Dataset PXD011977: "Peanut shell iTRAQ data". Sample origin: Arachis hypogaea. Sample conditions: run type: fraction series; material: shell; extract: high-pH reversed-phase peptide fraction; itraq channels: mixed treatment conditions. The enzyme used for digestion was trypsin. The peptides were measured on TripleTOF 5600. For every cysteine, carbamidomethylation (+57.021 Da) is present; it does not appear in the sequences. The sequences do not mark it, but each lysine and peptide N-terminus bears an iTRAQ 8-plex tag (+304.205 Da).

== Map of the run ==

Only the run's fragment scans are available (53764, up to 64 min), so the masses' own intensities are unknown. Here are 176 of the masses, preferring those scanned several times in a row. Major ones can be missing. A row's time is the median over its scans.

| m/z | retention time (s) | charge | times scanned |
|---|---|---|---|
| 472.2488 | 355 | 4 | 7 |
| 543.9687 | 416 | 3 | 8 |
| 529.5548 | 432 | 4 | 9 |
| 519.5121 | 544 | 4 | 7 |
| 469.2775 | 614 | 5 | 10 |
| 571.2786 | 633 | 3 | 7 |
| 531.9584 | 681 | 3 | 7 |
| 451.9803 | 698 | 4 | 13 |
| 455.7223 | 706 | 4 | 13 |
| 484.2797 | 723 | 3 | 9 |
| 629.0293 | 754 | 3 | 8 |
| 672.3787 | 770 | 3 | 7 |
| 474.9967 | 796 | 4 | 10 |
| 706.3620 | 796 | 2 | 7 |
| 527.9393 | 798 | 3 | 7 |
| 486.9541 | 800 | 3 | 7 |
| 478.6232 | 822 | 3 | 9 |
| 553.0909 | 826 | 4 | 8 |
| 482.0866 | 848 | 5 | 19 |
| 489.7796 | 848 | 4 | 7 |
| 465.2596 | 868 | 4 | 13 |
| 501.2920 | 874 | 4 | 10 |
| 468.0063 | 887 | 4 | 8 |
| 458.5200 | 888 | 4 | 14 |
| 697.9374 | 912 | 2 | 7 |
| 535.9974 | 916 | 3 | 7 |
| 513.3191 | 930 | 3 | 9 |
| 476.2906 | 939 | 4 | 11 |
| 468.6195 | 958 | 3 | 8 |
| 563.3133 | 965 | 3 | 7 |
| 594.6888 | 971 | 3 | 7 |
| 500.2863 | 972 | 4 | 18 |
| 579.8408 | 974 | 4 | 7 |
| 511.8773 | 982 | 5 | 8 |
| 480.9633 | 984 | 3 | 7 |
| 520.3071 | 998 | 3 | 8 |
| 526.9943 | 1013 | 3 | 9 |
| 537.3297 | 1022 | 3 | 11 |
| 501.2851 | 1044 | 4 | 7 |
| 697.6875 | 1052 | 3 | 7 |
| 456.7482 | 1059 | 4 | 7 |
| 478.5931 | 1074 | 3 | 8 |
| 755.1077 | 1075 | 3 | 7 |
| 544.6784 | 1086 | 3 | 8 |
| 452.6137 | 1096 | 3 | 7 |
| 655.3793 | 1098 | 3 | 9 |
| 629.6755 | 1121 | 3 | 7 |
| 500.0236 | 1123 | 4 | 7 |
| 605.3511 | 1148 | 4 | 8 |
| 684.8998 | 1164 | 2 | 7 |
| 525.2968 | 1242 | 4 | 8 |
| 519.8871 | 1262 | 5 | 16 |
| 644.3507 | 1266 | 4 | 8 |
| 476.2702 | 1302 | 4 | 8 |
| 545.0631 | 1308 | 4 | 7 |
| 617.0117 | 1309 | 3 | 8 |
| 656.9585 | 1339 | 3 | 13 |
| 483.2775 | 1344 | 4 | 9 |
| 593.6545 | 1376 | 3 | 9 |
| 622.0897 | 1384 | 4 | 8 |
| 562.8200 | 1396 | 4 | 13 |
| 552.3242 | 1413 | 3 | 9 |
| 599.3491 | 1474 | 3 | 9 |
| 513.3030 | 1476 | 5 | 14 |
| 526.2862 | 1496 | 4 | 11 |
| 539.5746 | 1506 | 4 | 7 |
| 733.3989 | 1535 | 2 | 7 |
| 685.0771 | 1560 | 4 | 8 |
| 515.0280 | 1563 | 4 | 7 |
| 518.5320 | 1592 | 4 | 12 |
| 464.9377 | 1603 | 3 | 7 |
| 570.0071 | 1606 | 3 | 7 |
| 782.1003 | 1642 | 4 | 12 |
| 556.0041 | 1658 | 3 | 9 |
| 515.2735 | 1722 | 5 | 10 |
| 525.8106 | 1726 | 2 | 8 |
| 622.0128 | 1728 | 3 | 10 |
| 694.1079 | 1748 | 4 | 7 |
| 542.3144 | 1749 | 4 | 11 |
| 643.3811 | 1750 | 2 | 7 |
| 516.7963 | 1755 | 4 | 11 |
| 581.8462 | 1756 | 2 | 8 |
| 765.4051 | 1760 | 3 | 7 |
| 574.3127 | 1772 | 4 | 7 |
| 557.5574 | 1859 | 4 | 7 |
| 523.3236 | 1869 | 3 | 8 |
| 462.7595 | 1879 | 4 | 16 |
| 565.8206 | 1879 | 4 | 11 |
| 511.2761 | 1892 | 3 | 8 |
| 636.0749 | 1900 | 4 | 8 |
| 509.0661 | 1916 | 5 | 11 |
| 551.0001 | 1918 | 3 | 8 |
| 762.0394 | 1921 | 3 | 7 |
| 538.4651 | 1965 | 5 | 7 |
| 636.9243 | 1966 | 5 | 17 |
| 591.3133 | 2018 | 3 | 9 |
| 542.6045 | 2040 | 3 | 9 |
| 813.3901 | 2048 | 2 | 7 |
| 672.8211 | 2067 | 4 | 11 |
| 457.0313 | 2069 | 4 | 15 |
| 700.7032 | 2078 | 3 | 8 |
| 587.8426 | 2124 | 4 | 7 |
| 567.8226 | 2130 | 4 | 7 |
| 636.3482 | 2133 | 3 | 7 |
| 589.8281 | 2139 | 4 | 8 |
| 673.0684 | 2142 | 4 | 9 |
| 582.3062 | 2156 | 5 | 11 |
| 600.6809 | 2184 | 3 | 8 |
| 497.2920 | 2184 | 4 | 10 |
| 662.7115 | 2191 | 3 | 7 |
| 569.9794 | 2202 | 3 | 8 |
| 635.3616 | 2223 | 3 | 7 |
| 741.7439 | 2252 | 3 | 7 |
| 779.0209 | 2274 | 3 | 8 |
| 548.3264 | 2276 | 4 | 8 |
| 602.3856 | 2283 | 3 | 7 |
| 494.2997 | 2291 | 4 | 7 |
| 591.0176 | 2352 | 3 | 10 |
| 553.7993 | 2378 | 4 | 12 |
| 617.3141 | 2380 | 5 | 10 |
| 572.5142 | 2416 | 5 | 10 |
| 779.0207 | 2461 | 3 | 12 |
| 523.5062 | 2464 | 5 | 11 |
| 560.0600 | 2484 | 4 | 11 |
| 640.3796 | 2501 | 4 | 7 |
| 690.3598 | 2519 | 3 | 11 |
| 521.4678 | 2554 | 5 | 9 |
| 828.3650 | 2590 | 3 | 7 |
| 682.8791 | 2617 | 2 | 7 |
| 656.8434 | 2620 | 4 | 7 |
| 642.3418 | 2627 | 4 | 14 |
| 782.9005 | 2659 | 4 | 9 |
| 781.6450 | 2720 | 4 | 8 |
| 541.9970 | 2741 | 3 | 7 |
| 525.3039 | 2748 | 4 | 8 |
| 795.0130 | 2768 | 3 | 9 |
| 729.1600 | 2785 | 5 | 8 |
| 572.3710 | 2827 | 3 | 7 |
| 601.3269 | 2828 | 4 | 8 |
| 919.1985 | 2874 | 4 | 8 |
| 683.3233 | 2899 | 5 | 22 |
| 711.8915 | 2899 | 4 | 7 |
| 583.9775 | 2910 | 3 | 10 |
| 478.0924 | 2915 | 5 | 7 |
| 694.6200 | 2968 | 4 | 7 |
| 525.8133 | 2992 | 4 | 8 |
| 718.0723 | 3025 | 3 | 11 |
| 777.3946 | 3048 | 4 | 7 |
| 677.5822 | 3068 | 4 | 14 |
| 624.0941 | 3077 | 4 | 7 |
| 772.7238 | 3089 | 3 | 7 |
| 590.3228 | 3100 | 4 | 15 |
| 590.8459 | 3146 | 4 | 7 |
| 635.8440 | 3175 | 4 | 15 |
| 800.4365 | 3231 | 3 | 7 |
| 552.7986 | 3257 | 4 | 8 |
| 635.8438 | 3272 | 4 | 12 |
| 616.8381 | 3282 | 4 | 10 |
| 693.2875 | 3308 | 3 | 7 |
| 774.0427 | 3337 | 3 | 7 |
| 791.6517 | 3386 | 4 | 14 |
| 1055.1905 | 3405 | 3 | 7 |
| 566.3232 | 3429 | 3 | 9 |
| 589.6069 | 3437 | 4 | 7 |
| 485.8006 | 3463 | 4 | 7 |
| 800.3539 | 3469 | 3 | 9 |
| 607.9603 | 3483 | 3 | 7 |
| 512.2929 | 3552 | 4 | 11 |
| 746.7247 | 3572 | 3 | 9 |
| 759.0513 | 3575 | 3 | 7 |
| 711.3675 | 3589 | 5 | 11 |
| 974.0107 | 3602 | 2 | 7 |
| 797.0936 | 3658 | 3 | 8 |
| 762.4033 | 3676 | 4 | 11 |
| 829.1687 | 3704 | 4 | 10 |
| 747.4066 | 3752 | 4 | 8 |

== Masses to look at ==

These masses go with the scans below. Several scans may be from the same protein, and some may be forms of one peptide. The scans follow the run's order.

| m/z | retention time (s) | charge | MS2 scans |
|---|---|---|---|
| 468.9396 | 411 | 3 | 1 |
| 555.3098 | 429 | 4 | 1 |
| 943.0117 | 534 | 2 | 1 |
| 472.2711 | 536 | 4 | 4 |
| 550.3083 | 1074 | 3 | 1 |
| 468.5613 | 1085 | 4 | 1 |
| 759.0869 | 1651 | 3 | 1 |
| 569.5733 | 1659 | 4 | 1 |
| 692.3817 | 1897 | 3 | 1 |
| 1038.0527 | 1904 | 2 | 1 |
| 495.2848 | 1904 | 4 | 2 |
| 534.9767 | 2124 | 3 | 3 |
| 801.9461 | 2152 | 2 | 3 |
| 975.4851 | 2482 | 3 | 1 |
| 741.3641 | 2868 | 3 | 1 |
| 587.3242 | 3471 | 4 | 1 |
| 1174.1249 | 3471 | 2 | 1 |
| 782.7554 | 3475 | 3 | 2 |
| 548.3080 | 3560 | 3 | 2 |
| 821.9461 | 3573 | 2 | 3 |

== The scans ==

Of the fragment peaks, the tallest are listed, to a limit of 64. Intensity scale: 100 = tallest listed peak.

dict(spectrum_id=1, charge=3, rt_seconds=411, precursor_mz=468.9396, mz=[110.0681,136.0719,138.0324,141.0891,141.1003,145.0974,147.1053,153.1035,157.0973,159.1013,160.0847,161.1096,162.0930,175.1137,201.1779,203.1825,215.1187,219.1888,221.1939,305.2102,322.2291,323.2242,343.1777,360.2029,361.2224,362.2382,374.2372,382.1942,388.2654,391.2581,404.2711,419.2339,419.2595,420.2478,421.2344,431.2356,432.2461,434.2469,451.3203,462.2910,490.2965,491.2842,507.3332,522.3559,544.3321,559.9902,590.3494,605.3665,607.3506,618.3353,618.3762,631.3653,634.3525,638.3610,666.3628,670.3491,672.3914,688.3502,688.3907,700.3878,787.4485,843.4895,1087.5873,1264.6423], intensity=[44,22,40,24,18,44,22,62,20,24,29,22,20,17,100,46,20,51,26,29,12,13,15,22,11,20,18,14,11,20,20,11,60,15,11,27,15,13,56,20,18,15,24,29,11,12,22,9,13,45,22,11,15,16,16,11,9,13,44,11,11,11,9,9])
Interpretation: GGAQVGSIAAGGR - strong, 90%
Protein: Histidine--tRNA ligase, cytoplasmic (Ahy_B04g069120, A0A444ZBR3)
What each peak is:
360.2029: y(4)
431.2356: y(5)
787.4485: y(9)
362.2382: b(1)
419.2595: b(2)
490.2965: b(3)
215.1187: y(2)-NH3
343.1777: y(4)-NH3

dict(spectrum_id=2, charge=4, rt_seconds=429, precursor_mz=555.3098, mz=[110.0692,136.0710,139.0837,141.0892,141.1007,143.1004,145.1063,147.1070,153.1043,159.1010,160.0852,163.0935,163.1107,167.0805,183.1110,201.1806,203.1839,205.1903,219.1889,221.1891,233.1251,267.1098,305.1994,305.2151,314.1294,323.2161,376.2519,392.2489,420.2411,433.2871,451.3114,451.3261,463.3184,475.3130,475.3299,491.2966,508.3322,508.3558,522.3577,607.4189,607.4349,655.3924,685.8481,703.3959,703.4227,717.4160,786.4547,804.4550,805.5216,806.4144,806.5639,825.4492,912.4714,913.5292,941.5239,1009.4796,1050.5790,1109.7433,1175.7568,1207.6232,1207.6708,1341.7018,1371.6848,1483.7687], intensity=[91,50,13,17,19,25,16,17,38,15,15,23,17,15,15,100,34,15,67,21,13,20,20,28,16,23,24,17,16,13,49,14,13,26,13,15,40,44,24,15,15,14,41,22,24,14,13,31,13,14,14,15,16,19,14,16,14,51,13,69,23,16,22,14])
Interpretation: QGNVTHHEYIQVGK - very strong, 99%
Protein: 1,3-beta-glucan synthase (Ahy_A09g041747, A0A445BDN6)
What each peak is:
451.3114: y(1)
508.3322: y(2)
607.4189: y(3)
703.3959: b(4)
804.4550: b(5)
941.5239: b(6)
1207.6232: b(8)
685.8481: b(9)²⁺
1483.7687: b(10)
806.4144: b(11)²⁺
786.4547: b(5)-H2O
110.0692: imm. H
305.2151: whole tag

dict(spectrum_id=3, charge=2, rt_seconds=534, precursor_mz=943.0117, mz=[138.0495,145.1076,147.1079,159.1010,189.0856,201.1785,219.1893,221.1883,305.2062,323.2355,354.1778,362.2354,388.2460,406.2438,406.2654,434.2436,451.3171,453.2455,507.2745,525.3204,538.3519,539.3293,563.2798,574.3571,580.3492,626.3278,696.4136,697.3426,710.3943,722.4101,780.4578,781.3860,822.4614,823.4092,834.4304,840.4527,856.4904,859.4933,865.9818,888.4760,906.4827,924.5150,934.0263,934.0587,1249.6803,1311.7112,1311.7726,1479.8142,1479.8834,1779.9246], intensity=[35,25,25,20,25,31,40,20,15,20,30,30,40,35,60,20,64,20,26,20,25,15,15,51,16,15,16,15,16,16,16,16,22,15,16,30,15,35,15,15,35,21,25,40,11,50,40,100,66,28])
Interpretation: TPAPGQAVYSASK - very strong, 99%
Protein: Ketoreductase domain-containing protein (Ahy_B04g073640, A0A444ZR16)
What each peak is:
451.3171: y(1)
538.3519: y(2)
696.4136: y(4)
859.4933: y(5)
1311.7112: y(10)
1479.8142: y(12)
406.2654: b(1)
574.3571: b(3)
856.4904: b(6)
934.0263: precursor-H2O²⁺
354.1778: int(APGQ)
453.2455: int(PGQAV)

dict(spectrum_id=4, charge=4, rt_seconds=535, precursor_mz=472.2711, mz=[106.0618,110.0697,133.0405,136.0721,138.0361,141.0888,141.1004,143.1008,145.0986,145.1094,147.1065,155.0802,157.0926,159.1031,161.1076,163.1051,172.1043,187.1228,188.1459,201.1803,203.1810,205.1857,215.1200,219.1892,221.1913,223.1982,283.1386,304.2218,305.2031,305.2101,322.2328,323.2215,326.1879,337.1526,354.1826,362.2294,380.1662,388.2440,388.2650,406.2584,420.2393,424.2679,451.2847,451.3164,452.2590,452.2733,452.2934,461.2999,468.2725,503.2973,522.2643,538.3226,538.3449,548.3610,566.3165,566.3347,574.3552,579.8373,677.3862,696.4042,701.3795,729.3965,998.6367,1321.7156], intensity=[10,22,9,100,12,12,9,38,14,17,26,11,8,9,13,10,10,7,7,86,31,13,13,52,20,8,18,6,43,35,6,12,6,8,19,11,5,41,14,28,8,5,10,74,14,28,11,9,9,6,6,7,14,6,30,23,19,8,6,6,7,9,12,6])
Interpretation: TPAPGQAVYSASK as its M+1 isotope - weak, 55%
Protein: Ketoreductase domain-containing protein (Ahy_B04g073640, A0A444ZR16), if the peptide is right
What each peak is:
451.3164: y(1)
538.3449: y(2)
305.2031: y(3)²⁺
406.2584: b(1)
574.3552: b(3)
305.2101: whole tag

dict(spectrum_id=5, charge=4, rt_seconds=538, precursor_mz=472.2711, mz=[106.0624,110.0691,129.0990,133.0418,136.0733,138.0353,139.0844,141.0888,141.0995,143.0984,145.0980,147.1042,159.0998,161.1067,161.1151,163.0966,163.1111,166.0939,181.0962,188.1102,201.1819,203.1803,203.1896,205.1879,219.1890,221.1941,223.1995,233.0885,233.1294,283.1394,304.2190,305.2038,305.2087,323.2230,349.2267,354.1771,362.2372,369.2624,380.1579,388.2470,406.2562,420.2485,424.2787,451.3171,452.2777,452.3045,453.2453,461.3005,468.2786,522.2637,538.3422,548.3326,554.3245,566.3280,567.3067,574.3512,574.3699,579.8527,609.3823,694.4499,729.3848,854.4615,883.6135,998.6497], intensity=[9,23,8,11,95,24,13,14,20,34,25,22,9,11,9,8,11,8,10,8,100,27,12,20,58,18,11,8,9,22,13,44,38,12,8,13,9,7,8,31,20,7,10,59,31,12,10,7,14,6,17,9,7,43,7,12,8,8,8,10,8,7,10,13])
Interpretation: TPAPGQAVYSASK as its M+1 isotope - weak, 55%
Protein: Ketoreductase domain-containing protein (Ahy_B04g073640, A0A444ZR16), if the peptide is right
What each peak is:
451.3171: y(1)
538.3422: y(2)
609.3823: y(3)
406.2562: b(1)
574.3512: b(3)
136.0733: imm. Y
305.2087: whole tag

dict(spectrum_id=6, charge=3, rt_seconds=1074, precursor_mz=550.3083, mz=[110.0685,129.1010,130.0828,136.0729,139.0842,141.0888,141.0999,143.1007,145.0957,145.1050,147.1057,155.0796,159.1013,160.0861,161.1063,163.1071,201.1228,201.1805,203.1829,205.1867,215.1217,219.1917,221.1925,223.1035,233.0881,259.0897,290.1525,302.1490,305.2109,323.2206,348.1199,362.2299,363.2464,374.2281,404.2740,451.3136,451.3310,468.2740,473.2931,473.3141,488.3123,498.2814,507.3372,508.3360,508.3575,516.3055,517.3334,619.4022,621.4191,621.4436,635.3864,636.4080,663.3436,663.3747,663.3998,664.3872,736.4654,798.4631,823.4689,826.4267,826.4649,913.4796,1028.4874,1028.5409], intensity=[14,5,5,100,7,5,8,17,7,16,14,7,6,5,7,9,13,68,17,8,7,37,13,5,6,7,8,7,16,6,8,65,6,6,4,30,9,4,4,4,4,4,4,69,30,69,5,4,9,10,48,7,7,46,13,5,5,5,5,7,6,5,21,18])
Interpretation: GPGFYSDIGK - very strong, 99%
Protein: Mitochondrial outer membrane protein porin (Ahy_A05g025777, A0A445D9G4)
What each peak is:
451.3136: y(1)
508.3360: y(2)
621.4191: y(3)
823.4689: y(5)
362.2299: b(1)
516.3055: b(3)
663.3747: b(4)
826.4267: b(5)
913.4796: b(6)
1028.4874: b(7)
488.3123: a(3)
155.0796: int(PG)
302.1490: int(PGF)
136.0729: imm. Y
305.2109: whole tag

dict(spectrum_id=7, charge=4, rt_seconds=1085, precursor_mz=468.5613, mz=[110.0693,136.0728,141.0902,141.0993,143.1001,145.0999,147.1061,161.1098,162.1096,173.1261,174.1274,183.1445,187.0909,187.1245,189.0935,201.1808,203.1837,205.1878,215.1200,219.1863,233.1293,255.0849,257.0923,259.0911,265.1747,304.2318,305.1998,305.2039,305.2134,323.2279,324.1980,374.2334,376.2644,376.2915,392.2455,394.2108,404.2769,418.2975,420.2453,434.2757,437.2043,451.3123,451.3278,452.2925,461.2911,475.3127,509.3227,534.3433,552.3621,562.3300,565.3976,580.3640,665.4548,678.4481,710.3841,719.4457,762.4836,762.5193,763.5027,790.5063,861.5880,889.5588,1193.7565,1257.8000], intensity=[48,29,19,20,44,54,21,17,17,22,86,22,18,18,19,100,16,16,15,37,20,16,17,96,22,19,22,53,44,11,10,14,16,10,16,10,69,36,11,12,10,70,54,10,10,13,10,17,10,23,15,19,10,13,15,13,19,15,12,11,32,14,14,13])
Interpretation: VPLLARPAAVQK - strong, 90%
Protein: Protein SIEVE ELEMENT OCCLUSION B (DS421_19g660000, A0A6B9V9X0)
What each peak is:
451.3123: y(1)
678.4481: y(3)
1257.8000: y(9)
404.2769: b(1)
1193.7565: b(9)
376.2915: a(1)

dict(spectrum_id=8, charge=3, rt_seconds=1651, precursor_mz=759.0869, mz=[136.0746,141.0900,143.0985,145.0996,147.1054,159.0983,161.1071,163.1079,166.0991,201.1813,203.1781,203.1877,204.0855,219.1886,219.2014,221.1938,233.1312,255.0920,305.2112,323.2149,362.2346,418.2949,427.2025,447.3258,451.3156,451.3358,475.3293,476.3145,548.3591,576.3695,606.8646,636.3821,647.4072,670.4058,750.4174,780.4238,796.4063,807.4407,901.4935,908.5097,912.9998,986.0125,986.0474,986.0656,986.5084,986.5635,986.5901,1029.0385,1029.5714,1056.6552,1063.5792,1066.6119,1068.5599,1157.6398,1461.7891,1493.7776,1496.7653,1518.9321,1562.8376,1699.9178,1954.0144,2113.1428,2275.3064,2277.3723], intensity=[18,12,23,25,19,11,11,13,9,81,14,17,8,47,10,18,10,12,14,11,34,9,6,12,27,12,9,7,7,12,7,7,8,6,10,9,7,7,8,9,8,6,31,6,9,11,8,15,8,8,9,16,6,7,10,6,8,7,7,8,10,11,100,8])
Interpretation: GLTAETADRIETYVK - very strong, 99%
Protein: Histidine--tRNA ligase, cytoplasmic (Ahy_B04g069120, A0A444ZBR3)
What each peak is:
451.3156: y(1)
606.8646: y(7)²⁺
750.4174: y(10)²⁺
1699.9178: y(12)
362.2346: b(1)
576.3695: b(3)
647.4072: b(4)
1461.7891: b(11)
1562.8376: b(12)
912.9998: b(14)²⁺
447.3258: a(2)
136.0746: imm. Y
305.2112: whole tag

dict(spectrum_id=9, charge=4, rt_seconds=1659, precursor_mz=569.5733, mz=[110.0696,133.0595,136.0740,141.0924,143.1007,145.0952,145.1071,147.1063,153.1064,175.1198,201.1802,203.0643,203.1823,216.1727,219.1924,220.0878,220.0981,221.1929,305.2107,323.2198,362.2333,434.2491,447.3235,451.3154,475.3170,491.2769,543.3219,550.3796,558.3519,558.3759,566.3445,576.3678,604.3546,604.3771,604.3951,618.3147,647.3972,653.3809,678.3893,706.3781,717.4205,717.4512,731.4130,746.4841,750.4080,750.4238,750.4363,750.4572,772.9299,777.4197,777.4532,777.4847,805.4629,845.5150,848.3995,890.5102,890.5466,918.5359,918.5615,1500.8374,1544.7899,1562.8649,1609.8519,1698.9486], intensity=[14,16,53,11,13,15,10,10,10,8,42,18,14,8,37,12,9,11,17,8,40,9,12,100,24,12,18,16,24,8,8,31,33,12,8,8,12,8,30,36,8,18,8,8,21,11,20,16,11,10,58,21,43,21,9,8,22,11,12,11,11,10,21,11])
Same neutral mass as scan 8, in a different charge state and at about the same time. The peaks in common include that scan's b(1), b(3), b(4), y(1) and y(10)²⁺.
Interpretation: GLTAETADRIETYVK - very strong, 99%
Protein: Histidine--tRNA ligase, cytoplasmic (Ahy_B04g069120, A0A444ZBR3)
What each peak is:
451.3154: y(1)
550.3796: y(2)
750.4238: y(10)²⁺
362.2333: b(1)
475.3170: b(2)
576.3678: b(3)
647.3972: b(4)
558.3519: b(3)-H2O
772.9299: b(12)-H2O²⁺
447.3235: a(2)
136.0740: imm. Y
305.2107: whole tag

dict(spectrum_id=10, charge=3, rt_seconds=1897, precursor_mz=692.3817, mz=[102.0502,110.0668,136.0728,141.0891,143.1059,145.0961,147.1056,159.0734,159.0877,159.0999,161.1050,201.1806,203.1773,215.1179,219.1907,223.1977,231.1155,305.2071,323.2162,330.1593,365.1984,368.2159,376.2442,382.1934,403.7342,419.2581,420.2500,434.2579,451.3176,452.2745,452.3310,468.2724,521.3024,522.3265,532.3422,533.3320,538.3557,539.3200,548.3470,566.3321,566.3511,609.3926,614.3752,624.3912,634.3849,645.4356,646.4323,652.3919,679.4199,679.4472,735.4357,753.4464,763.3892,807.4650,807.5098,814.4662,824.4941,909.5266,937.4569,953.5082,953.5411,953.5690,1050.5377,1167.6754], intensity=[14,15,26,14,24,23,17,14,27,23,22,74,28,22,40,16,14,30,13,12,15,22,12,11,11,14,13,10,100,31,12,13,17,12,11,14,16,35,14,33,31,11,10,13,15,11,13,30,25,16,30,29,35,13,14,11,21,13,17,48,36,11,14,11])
Interpretation: FSITAEVDTGAIDK - very strong, 99%
Protein: Mitochondrial outer membrane protein porin (Ahy_A05g025777, A0A445D9G4)
What each peak is:
451.3176: y(1)
566.3511: y(2)
679.4199: y(3)
452.2745: b(1)
539.3200: b(2)
652.3919: b(3)
753.4464: b(4)
824.4941: b(5)
953.5082: b(6)
521.3024: b(2)-H2O
634.3849: b(3)-H2O
735.4357: b(4)-H2O
624.3912: a(3)

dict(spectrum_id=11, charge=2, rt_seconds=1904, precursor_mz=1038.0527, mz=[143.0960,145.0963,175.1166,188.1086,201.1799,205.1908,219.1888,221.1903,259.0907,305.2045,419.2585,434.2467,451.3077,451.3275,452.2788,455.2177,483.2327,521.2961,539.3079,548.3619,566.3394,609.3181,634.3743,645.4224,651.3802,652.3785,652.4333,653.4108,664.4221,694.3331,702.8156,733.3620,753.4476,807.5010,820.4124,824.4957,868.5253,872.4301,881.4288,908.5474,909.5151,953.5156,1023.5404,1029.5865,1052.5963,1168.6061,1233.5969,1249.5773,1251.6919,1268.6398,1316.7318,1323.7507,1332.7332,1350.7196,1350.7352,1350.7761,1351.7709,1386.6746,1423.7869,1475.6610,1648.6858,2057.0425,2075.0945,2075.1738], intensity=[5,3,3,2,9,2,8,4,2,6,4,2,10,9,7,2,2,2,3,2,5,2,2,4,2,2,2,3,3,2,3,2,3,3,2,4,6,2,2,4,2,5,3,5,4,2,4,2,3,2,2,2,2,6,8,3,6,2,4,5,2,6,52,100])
The same neutral mass as scan 10, at another charge and at about the same time. The peaks in common include scan 10's b(1), b(2), b(4), b(5), b(6) and y(2).
Interpretation: FSITAEVDTGAIDK - strong, 90%
Protein: Mitochondrial outer membrane protein porin (Ahy_A05g025777, A0A445D9G4)
What each peak is:
566.3394: y(2)
807.5010: y(5)
908.5474: y(6)
1251.6919: y(9)
452.2788: b(1)
539.3079: b(2)
753.4476: b(4)
824.4957: b(5)
953.5156: b(6)
1052.5963: b(7)
521.2961: b(2)-H2O
634.3743: b(3)-H2O

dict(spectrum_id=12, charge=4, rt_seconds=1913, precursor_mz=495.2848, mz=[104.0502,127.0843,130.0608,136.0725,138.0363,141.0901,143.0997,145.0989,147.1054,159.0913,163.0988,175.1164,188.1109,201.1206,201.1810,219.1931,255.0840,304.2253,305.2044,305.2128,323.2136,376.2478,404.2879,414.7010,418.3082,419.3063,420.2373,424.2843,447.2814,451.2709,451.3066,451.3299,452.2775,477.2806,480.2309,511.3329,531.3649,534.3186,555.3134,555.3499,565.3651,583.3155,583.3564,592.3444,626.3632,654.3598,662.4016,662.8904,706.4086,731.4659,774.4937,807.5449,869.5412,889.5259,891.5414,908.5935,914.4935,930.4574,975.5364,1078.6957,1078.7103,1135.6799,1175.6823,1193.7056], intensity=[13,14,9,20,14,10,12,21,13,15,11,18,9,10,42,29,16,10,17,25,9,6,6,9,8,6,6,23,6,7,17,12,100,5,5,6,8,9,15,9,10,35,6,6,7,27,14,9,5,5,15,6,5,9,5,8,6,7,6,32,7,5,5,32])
Interpretation: FMAMN(deam)GLTSLKR - weak, 60%; alternatively FMAMNGLTSLKR as its M+1 isotope - very weak, 30%
The extra dalton could be deamidation or an isotope peak.
Protein: Histidine--tRNA ligase, cytoplasmic (Ahy_B04g069120, A0A444ZBR3)
What each peak is under the best match:
175.1164: y(1)
807.5449: y(4)
908.5935: y(5)
511.3329: y(6)²⁺
1078.6957: y(7)
1193.7056: y(8)
662.8904: y(9)²⁺
452.2775: b(1)
583.3155: b(2)
654.3598: b(3)
891.5414: y(5)-NH3
1175.6823: y(8)-H2O
424.2843: a(1)
626.3632: a(3)
104.0502: imm. M
305.2128: whole tag

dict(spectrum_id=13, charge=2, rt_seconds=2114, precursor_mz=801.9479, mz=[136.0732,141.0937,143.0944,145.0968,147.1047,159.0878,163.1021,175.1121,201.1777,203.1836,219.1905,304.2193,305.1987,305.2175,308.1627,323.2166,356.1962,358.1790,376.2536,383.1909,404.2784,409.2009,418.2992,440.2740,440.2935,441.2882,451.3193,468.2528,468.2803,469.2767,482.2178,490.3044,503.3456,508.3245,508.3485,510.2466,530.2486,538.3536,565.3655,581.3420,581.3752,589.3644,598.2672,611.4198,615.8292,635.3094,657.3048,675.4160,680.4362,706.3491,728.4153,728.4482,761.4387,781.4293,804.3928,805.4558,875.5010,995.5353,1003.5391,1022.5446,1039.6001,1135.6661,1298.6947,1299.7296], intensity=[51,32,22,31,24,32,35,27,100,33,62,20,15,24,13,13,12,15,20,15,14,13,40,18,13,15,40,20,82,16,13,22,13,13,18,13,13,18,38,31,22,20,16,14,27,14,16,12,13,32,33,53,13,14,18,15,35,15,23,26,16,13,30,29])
Interpretation: YIFFYGGK - very strong, 99%
Protein: Protein SIEVE ELEMENT OCCLUSION B (DS421_19g660000, A0A6B9V9X0)
What each peak is:
451.3193: y(1)
508.3485: y(2)
565.3655: y(3)
1022.5446: y(6)
1135.6661: y(7)
468.2803: b(1)
581.3752: b(2)
728.4153: b(3)
875.5010: b(4)
356.1962: y(4)-NH3²⁺
440.2740: a(1)
136.0732: imm. Y

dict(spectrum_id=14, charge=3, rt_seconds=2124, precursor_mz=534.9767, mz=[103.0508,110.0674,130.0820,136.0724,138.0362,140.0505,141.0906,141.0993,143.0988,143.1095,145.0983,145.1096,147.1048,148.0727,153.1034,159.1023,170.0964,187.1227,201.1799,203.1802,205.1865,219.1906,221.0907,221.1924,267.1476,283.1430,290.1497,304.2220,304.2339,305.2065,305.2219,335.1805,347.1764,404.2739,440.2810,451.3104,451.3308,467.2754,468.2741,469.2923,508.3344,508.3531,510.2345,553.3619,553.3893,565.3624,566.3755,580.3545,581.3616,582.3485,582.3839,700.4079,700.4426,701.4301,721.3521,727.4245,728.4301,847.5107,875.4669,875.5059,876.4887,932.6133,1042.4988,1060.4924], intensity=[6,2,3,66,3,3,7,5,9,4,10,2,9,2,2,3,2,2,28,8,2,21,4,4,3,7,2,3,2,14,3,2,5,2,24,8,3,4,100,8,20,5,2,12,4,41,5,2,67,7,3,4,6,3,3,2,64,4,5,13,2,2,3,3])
Same neutral mass as scan 13, in a different charge state and at about the same time. Recurring here: scan 13's b(1), b(2), b(3), b(4), y(1) and y(3).
Interpretation: YIFFYGGK - very strong, 99%
Protein: Protein SIEVE ELEMENT OCCLUSION B (DS421_19g660000, A0A6B9V9X0)
What each peak is:
451.3104: y(1)
508.3344: y(2)
565.3624: y(3)
468.2741: b(1)
581.3616: b(2)
728.4301: b(3)
875.5059: b(4)
440.2810: a(1)
553.3619: a(2)
700.4426: a(3)
221.0907: int(YG)

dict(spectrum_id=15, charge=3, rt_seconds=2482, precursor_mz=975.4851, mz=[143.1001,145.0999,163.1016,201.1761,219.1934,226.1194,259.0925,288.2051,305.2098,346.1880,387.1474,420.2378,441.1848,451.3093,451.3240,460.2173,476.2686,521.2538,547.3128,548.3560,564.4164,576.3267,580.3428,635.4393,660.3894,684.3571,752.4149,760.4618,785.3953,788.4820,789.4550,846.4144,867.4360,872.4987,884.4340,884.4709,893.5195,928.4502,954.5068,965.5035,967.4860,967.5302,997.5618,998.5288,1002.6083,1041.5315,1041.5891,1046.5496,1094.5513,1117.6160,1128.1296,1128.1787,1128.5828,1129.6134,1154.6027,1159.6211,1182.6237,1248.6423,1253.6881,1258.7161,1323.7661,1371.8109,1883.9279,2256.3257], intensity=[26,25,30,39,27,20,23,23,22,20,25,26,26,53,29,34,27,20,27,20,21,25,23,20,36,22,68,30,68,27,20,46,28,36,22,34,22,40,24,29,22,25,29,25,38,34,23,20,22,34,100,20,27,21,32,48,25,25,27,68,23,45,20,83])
Interpretation: GNAIQTIDMNQDNYFEEALK as its M+2 isotope - very weak, 25%; alternatively GNAIQTIDMNQDN(deam)YFEEALK as its M+1 isotope - very weak, 20%; alternatively GNAIQTIDMN(deam)QDNYFEEALK as its M+1 isotope - very weak, 10%
The extra dalton could be deamidation or an isotope peak.
Protein: 1,3-beta-glucan synthase (Ahy_A09g041747, A0A445BDN6), if the peptide is right
What each peak is under the best match:
451.3240: y(1)
635.4393: y(3)
893.5195: y(5)
476.2686: b(2)
547.3128: b(3)
660.3894: b(4)
1002.6083: b(7)
1117.6160: b(8)
1248.6423: b(9)
305.2098: whole tag

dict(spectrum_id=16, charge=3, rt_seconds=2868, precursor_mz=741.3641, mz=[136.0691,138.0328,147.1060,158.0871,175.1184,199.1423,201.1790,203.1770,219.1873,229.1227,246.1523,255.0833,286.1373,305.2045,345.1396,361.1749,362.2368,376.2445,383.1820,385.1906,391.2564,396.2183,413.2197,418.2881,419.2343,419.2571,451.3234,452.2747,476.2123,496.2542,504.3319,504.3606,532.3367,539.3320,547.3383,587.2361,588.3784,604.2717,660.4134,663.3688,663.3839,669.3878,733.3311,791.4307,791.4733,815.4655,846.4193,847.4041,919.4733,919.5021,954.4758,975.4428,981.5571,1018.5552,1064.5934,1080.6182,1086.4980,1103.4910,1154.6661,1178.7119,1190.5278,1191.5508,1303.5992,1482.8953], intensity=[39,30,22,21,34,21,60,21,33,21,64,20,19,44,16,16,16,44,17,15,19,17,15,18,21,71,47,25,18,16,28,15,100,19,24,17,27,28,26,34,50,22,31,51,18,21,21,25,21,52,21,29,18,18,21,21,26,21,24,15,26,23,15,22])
Interpretation: NLMQQLSQELEQDDAR - very strong, 99%
Protein: RRM domain-containing protein (Ahy_A07g031393, A0A445C3Q2)
What each peak is:
175.1184: y(1)
246.1523: y(2)
476.2123: y(4)
604.2717: y(5)
975.4428: y(8)
1103.4910: y(9)
1190.5278: y(10)
1303.5992: y(11)
419.2571: b(1)
532.3367: b(2)
663.3839: b(3)
791.4307: b(4)
919.5021: b(5)
587.2361: y(5)-NH3
391.2564: a(1)
345.1396: int(SQE)

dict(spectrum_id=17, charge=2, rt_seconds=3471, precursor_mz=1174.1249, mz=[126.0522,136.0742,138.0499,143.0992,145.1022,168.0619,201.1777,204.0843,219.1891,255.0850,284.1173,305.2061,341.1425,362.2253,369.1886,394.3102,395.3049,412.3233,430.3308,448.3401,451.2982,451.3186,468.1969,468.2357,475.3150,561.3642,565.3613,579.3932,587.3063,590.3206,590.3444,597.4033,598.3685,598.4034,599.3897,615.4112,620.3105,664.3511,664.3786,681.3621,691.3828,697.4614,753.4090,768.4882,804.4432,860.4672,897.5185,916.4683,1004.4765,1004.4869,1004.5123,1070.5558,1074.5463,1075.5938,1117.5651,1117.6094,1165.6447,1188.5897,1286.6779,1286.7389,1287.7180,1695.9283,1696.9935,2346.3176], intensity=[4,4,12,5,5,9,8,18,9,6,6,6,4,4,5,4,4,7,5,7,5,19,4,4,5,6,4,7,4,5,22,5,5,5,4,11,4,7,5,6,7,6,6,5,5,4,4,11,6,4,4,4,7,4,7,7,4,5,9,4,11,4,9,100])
Interpretation: GLDYYTGVIYEAVFK as its M+1 isotope - very strong, 99%
Protein: Histidine--tRNA ligase, cytoplasmic (Ahy_B04g069120, A0A444ZBR3)
What each peak is:
451.3186: y(1)
697.4614: y(3)
768.4882: y(4)
897.5185: y(5)
475.3150: b(2)
590.3444: b(3)
753.4090: b(4)
916.4683: b(5)
1074.5463: b(7)
1286.6779: b(9)
136.0742: imm. Y

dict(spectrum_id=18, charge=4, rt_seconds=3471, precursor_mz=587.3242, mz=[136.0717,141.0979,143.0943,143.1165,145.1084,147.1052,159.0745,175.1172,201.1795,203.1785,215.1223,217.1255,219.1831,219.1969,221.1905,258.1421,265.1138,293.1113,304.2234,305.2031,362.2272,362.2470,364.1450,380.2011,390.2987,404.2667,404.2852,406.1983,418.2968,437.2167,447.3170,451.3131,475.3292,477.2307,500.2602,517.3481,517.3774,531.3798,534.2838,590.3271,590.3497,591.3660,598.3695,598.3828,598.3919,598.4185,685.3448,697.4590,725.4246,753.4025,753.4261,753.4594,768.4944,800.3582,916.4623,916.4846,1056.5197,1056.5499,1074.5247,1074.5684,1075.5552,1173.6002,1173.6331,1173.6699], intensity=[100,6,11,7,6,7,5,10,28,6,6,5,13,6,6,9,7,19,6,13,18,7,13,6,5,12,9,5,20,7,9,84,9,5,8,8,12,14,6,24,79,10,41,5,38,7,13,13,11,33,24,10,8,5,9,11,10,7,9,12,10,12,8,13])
Interpretation: GLDYYTGVIYEAVFK - very strong, 99%
Protein: Histidine--tRNA ligase, cytoplasmic (Ahy_B04g069120, A0A444ZBR3)
What each peak is:
451.3131: y(1)
598.3828: y(2)
697.4590: y(3)
768.4944: y(4)
1173.6699: y(7)
362.2272: b(1)
590.3497: b(3)
753.4025: b(4)
916.4623: b(5)
1074.5247: b(7)
1173.6002: b(8)
1056.5197: b(7)-H2O
447.3170: a(2)
1173.6331: precursor²⁺
258.1421: int(TGV)
364.1450: int(YEA)
477.2307: int(IYEA)
136.0717: imm. Y

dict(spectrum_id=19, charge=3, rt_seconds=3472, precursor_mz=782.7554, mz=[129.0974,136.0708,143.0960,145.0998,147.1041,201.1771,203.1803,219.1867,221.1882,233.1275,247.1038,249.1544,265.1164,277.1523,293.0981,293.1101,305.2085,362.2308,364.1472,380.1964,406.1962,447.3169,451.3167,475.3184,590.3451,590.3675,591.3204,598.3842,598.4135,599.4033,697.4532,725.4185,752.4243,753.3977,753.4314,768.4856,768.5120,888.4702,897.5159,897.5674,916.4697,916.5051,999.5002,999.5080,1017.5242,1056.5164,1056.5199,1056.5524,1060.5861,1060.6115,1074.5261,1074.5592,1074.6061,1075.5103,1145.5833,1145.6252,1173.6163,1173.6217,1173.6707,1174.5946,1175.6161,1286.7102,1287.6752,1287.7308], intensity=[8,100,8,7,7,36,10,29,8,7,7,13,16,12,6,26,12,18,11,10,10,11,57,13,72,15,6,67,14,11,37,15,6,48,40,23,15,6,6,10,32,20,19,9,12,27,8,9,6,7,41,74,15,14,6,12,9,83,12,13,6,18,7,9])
The same neutral mass as scan 18, in a different charge state and at about the same time. The peaks in common include scan 18's b(5), b(7), b(8), y(1), y(2), y(3), y(4) and y(7).
Interpretation: GLDYYTGVIYEAVFK - very strong, 99%
Protein: Histidine--tRNA ligase, cytoplasmic (Ahy_B04g069120, A0A444ZBR3)
What each peak is:
451.3167: y(1)
598.3842: y(2)
697.4532: y(3)
768.4856: y(4)
1060.5861: y(6)
1173.6707: y(7)
362.2308: b(1)
475.3184: b(2)
590.3451: b(3)
753.3977: b(4)
916.4697: b(5)
1017.5242: b(6)
1074.5261: b(7)
1173.6163: b(8)
1286.7102: b(9)
999.5080: b(6)-H2O
1056.5199: b(7)-H2O
447.3169: a(2)
888.4702: a(5)
364.1472: int(YEA)
406.1962: int(IYE)

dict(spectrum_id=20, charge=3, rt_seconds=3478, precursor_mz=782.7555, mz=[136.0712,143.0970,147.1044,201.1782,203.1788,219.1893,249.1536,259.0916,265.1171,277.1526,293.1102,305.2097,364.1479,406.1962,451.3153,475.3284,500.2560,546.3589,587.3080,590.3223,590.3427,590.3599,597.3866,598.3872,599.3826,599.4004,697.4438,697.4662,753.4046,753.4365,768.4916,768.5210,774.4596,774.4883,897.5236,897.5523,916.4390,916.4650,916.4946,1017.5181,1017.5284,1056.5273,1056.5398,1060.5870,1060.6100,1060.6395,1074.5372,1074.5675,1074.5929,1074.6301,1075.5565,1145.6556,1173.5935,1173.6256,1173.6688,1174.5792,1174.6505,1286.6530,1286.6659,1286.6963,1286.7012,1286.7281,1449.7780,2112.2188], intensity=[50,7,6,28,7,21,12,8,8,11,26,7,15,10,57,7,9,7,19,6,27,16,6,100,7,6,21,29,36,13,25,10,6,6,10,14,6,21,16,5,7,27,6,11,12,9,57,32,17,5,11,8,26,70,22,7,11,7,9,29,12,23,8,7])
The same precursor as scan 19 and at about the same time. Shared peaks include that scan's b(8), b(9), y(1), y(2), y(3), y(4), y(6) and y(7).
Interpretation: GLDYYTGVIYEAVFK - very strong, 99%
Protein: Histidine--tRNA ligase, cytoplasmic (Ahy_B04g069120, A0A444ZBR3)
What each peak is:
451.3153: y(1)
598.3872: y(2)
697.4662: y(3)
768.4916: y(4)
897.5236: y(5)
1060.5870: y(6)
1173.6688: y(7)
590.3427: b(3)
753.4046: b(4)
916.4650: b(5)
1017.5181: b(6)
1074.5372: b(7)
1173.5935: b(8)
1286.6963: b(9)
1449.7780: b(10)
1056.5273: b(7)-H2O
265.1171: int(YT)
277.1526: int(IY)
293.1102: int(YE)
364.1479: int(YEA)
406.1962: int(IYE)
305.2097: whole tag

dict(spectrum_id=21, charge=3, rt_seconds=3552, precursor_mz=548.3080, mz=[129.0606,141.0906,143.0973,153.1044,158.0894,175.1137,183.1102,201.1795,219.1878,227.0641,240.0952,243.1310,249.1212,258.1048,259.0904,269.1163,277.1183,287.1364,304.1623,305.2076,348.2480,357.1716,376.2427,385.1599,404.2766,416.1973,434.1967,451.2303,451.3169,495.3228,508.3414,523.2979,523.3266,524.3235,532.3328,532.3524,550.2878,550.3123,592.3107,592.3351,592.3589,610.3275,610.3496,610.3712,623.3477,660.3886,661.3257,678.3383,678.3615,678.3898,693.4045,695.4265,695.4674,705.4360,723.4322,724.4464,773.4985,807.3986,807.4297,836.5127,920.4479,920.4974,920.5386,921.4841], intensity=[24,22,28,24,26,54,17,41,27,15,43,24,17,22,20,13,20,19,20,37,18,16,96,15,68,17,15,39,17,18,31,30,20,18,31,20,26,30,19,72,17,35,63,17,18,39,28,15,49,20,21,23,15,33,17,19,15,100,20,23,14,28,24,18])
Interpretation: AFSIIEQVFER - very strong, 99%
Protein: Histidine--tRNA ligase, cytoplasmic (Ahy_B04g069120, A0A444ZBR3)
What each peak is:
304.1623: y(2)
451.2303: y(3)
550.2878: y(4)
678.3615: y(5)
807.3986: y(6)
920.4974: y(7)
376.2427: b(1)
523.3266: b(2)
610.3496: b(3)
723.4322: b(4)
836.5127: b(5)
158.0894: y(1)-NH3
287.1364: y(2)-NH3
434.1967: y(3)-NH3
661.3257: y(5)-NH3
592.3351: b(3)-H2O
705.4360: b(4)-H2O
348.2480: a(1)
495.3228: a(2)

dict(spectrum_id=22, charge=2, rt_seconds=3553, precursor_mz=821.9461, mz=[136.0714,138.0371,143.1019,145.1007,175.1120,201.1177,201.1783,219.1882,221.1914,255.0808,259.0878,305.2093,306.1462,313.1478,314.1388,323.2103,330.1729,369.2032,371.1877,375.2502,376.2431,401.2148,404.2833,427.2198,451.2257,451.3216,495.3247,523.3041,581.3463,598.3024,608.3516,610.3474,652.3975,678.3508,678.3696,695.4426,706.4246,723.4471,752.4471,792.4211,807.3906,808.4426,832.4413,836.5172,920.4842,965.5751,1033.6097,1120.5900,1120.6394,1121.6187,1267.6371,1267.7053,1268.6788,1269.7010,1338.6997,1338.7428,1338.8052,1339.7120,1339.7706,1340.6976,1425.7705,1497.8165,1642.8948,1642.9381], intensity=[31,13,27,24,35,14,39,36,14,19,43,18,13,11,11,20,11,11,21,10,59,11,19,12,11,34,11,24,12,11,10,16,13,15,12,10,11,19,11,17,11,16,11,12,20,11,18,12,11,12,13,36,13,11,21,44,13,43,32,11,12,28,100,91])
The same neutral mass as scan 21, at another charge and at about the same time. The peaks in common include that scan's b(1), b(3), b(4), b(5), y(3), y(5), y(6) and y(7).
Interpretation: AFSIIEQVFER - very strong, 99%
Protein: Histidine--tRNA ligase, cytoplasmic (Ahy_B04g069120, A0A444ZBR3)
What each peak is:
451.2257: y(3)
678.3508: y(5)
807.3906: y(6)
920.4842: y(7)
1120.5900: y(9)
376.2431: b(1)
610.3474: b(3)
723.4471: b(4)
836.5172: b(5)
965.5751: b(6)
1339.7706: b(9)
495.3247: a(2)
1642.8948: precursor
305.2093: whole tag

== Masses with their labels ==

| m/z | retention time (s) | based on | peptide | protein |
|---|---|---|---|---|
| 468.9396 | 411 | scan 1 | GGAQVGSIAAGGR | Histidine--tRNA ligase, cytoplasmic (A0A444ZBR3) |
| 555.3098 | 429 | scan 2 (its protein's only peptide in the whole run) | QGNVTHHEYIQVGK | 1,3-beta-glucan synthase (A0A445BDN6) (rests on one peptide) |
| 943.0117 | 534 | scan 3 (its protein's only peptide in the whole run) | TPAPGQAVYSASK | Ketoreductase domain-containing protein (A0A444ZR16) (rests on one peptide) |
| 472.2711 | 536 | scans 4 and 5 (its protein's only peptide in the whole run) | TPAPGQAVYSASK as its M+1 isotope (uncertain) | Ketoreductase domain-containing protein (A0A444ZR16), if the peptide is right (rests on one peptide) |
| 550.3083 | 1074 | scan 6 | GPGFYSDIGK | Mitochondrial outer membrane protein porin (A0A445D9G4) |
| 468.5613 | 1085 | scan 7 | VPLLARPAAVQK | Protein SIEVE ELEMENT OCCLUSION B (A0A6B9V9X0) |
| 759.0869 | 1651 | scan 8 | GLTAETADRIETYVK | Histidine--tRNA ligase, cytoplasmic (A0A444ZBR3) |
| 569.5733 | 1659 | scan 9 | GLTAETADRIETYVK | Histidine--tRNA ligase, cytoplasmic (A0A444ZBR3) |
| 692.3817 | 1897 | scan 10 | FSITAEVDTGAIDK | Mitochondrial outer membrane protein porin (A0A445D9G4) |
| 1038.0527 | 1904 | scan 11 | FSITAEVDTGAIDK | Mitochondrial outer membrane protein porin (A0A445D9G4) |
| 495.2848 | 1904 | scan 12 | FMAMN(deam)GLTSLKR (uncertain) | Histidine--tRNA ligase, cytoplasmic (A0A444ZBR3) |
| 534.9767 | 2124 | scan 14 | YIFFYGGK | Protein SIEVE ELEMENT OCCLUSION B (A0A6B9V9X0) |
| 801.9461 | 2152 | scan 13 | YIFFYGGK | Protein SIEVE ELEMENT OCCLUSION B (A0A6B9V9X0) |
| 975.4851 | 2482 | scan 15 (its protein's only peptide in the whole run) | GNAIQTIDMNQDNYFEEALK as its M+2 isotope (only a guess) | 1,3-beta-glucan synthase (A0A445BDN6), if the peptide is right (rests on one peptide) |
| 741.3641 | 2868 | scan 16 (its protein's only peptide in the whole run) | NLMQQLSQELEQDDAR | RRM domain-containing protein (A0A445C3Q2) (rests on one peptide) |
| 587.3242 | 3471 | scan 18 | GLDYYTGVIYEAVFK | Histidine--tRNA ligase, cytoplasmic (A0A444ZBR3) |
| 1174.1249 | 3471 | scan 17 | GLDYYTGVIYEAVFK as its M+1 isotope | Histidine--tRNA ligase, cytoplasmic (A0A444ZBR3) |
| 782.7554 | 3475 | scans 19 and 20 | GLDYYTGVIYEAVFK | Histidine--tRNA ligase, cytoplasmic (A0A444ZBR3) |
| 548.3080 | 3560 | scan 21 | AFSIIEQVFER | Histidine--tRNA ligase, cytoplasmic (A0A444ZBR3) |
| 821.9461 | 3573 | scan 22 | AFSIIEQVFER | Histidine--tRNA ligase, cytoplasmic (A0A444ZBR3) |

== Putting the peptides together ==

- Scans 1, 8, 9, 12, 17, 18, 19, 20, 21 and 22: 5 peptides of Histidine--tRNA ligase, cytoplasmic (Ahy_B04g069120, A0A444ZBR3). These scans cover residues 460-470, 522-533, 640-654 and 711-738 of its 875 residues.
- Scans 6, 10 and 11: 2 peptides of Mitochondrial outer membrane protein porin (Ahy_A05g025777, A0A445D9G4). These scans cover residues 4-13 and 251-264 of its 276 residues.
- Scans 7, 13 and 14: 2 peptides of Protein SIEVE ELEMENT OCCLUSION B (DS421_19g660000, A0A6B9V9X0). These scans cover residues 166-177 and 484-491 of its 671 residues.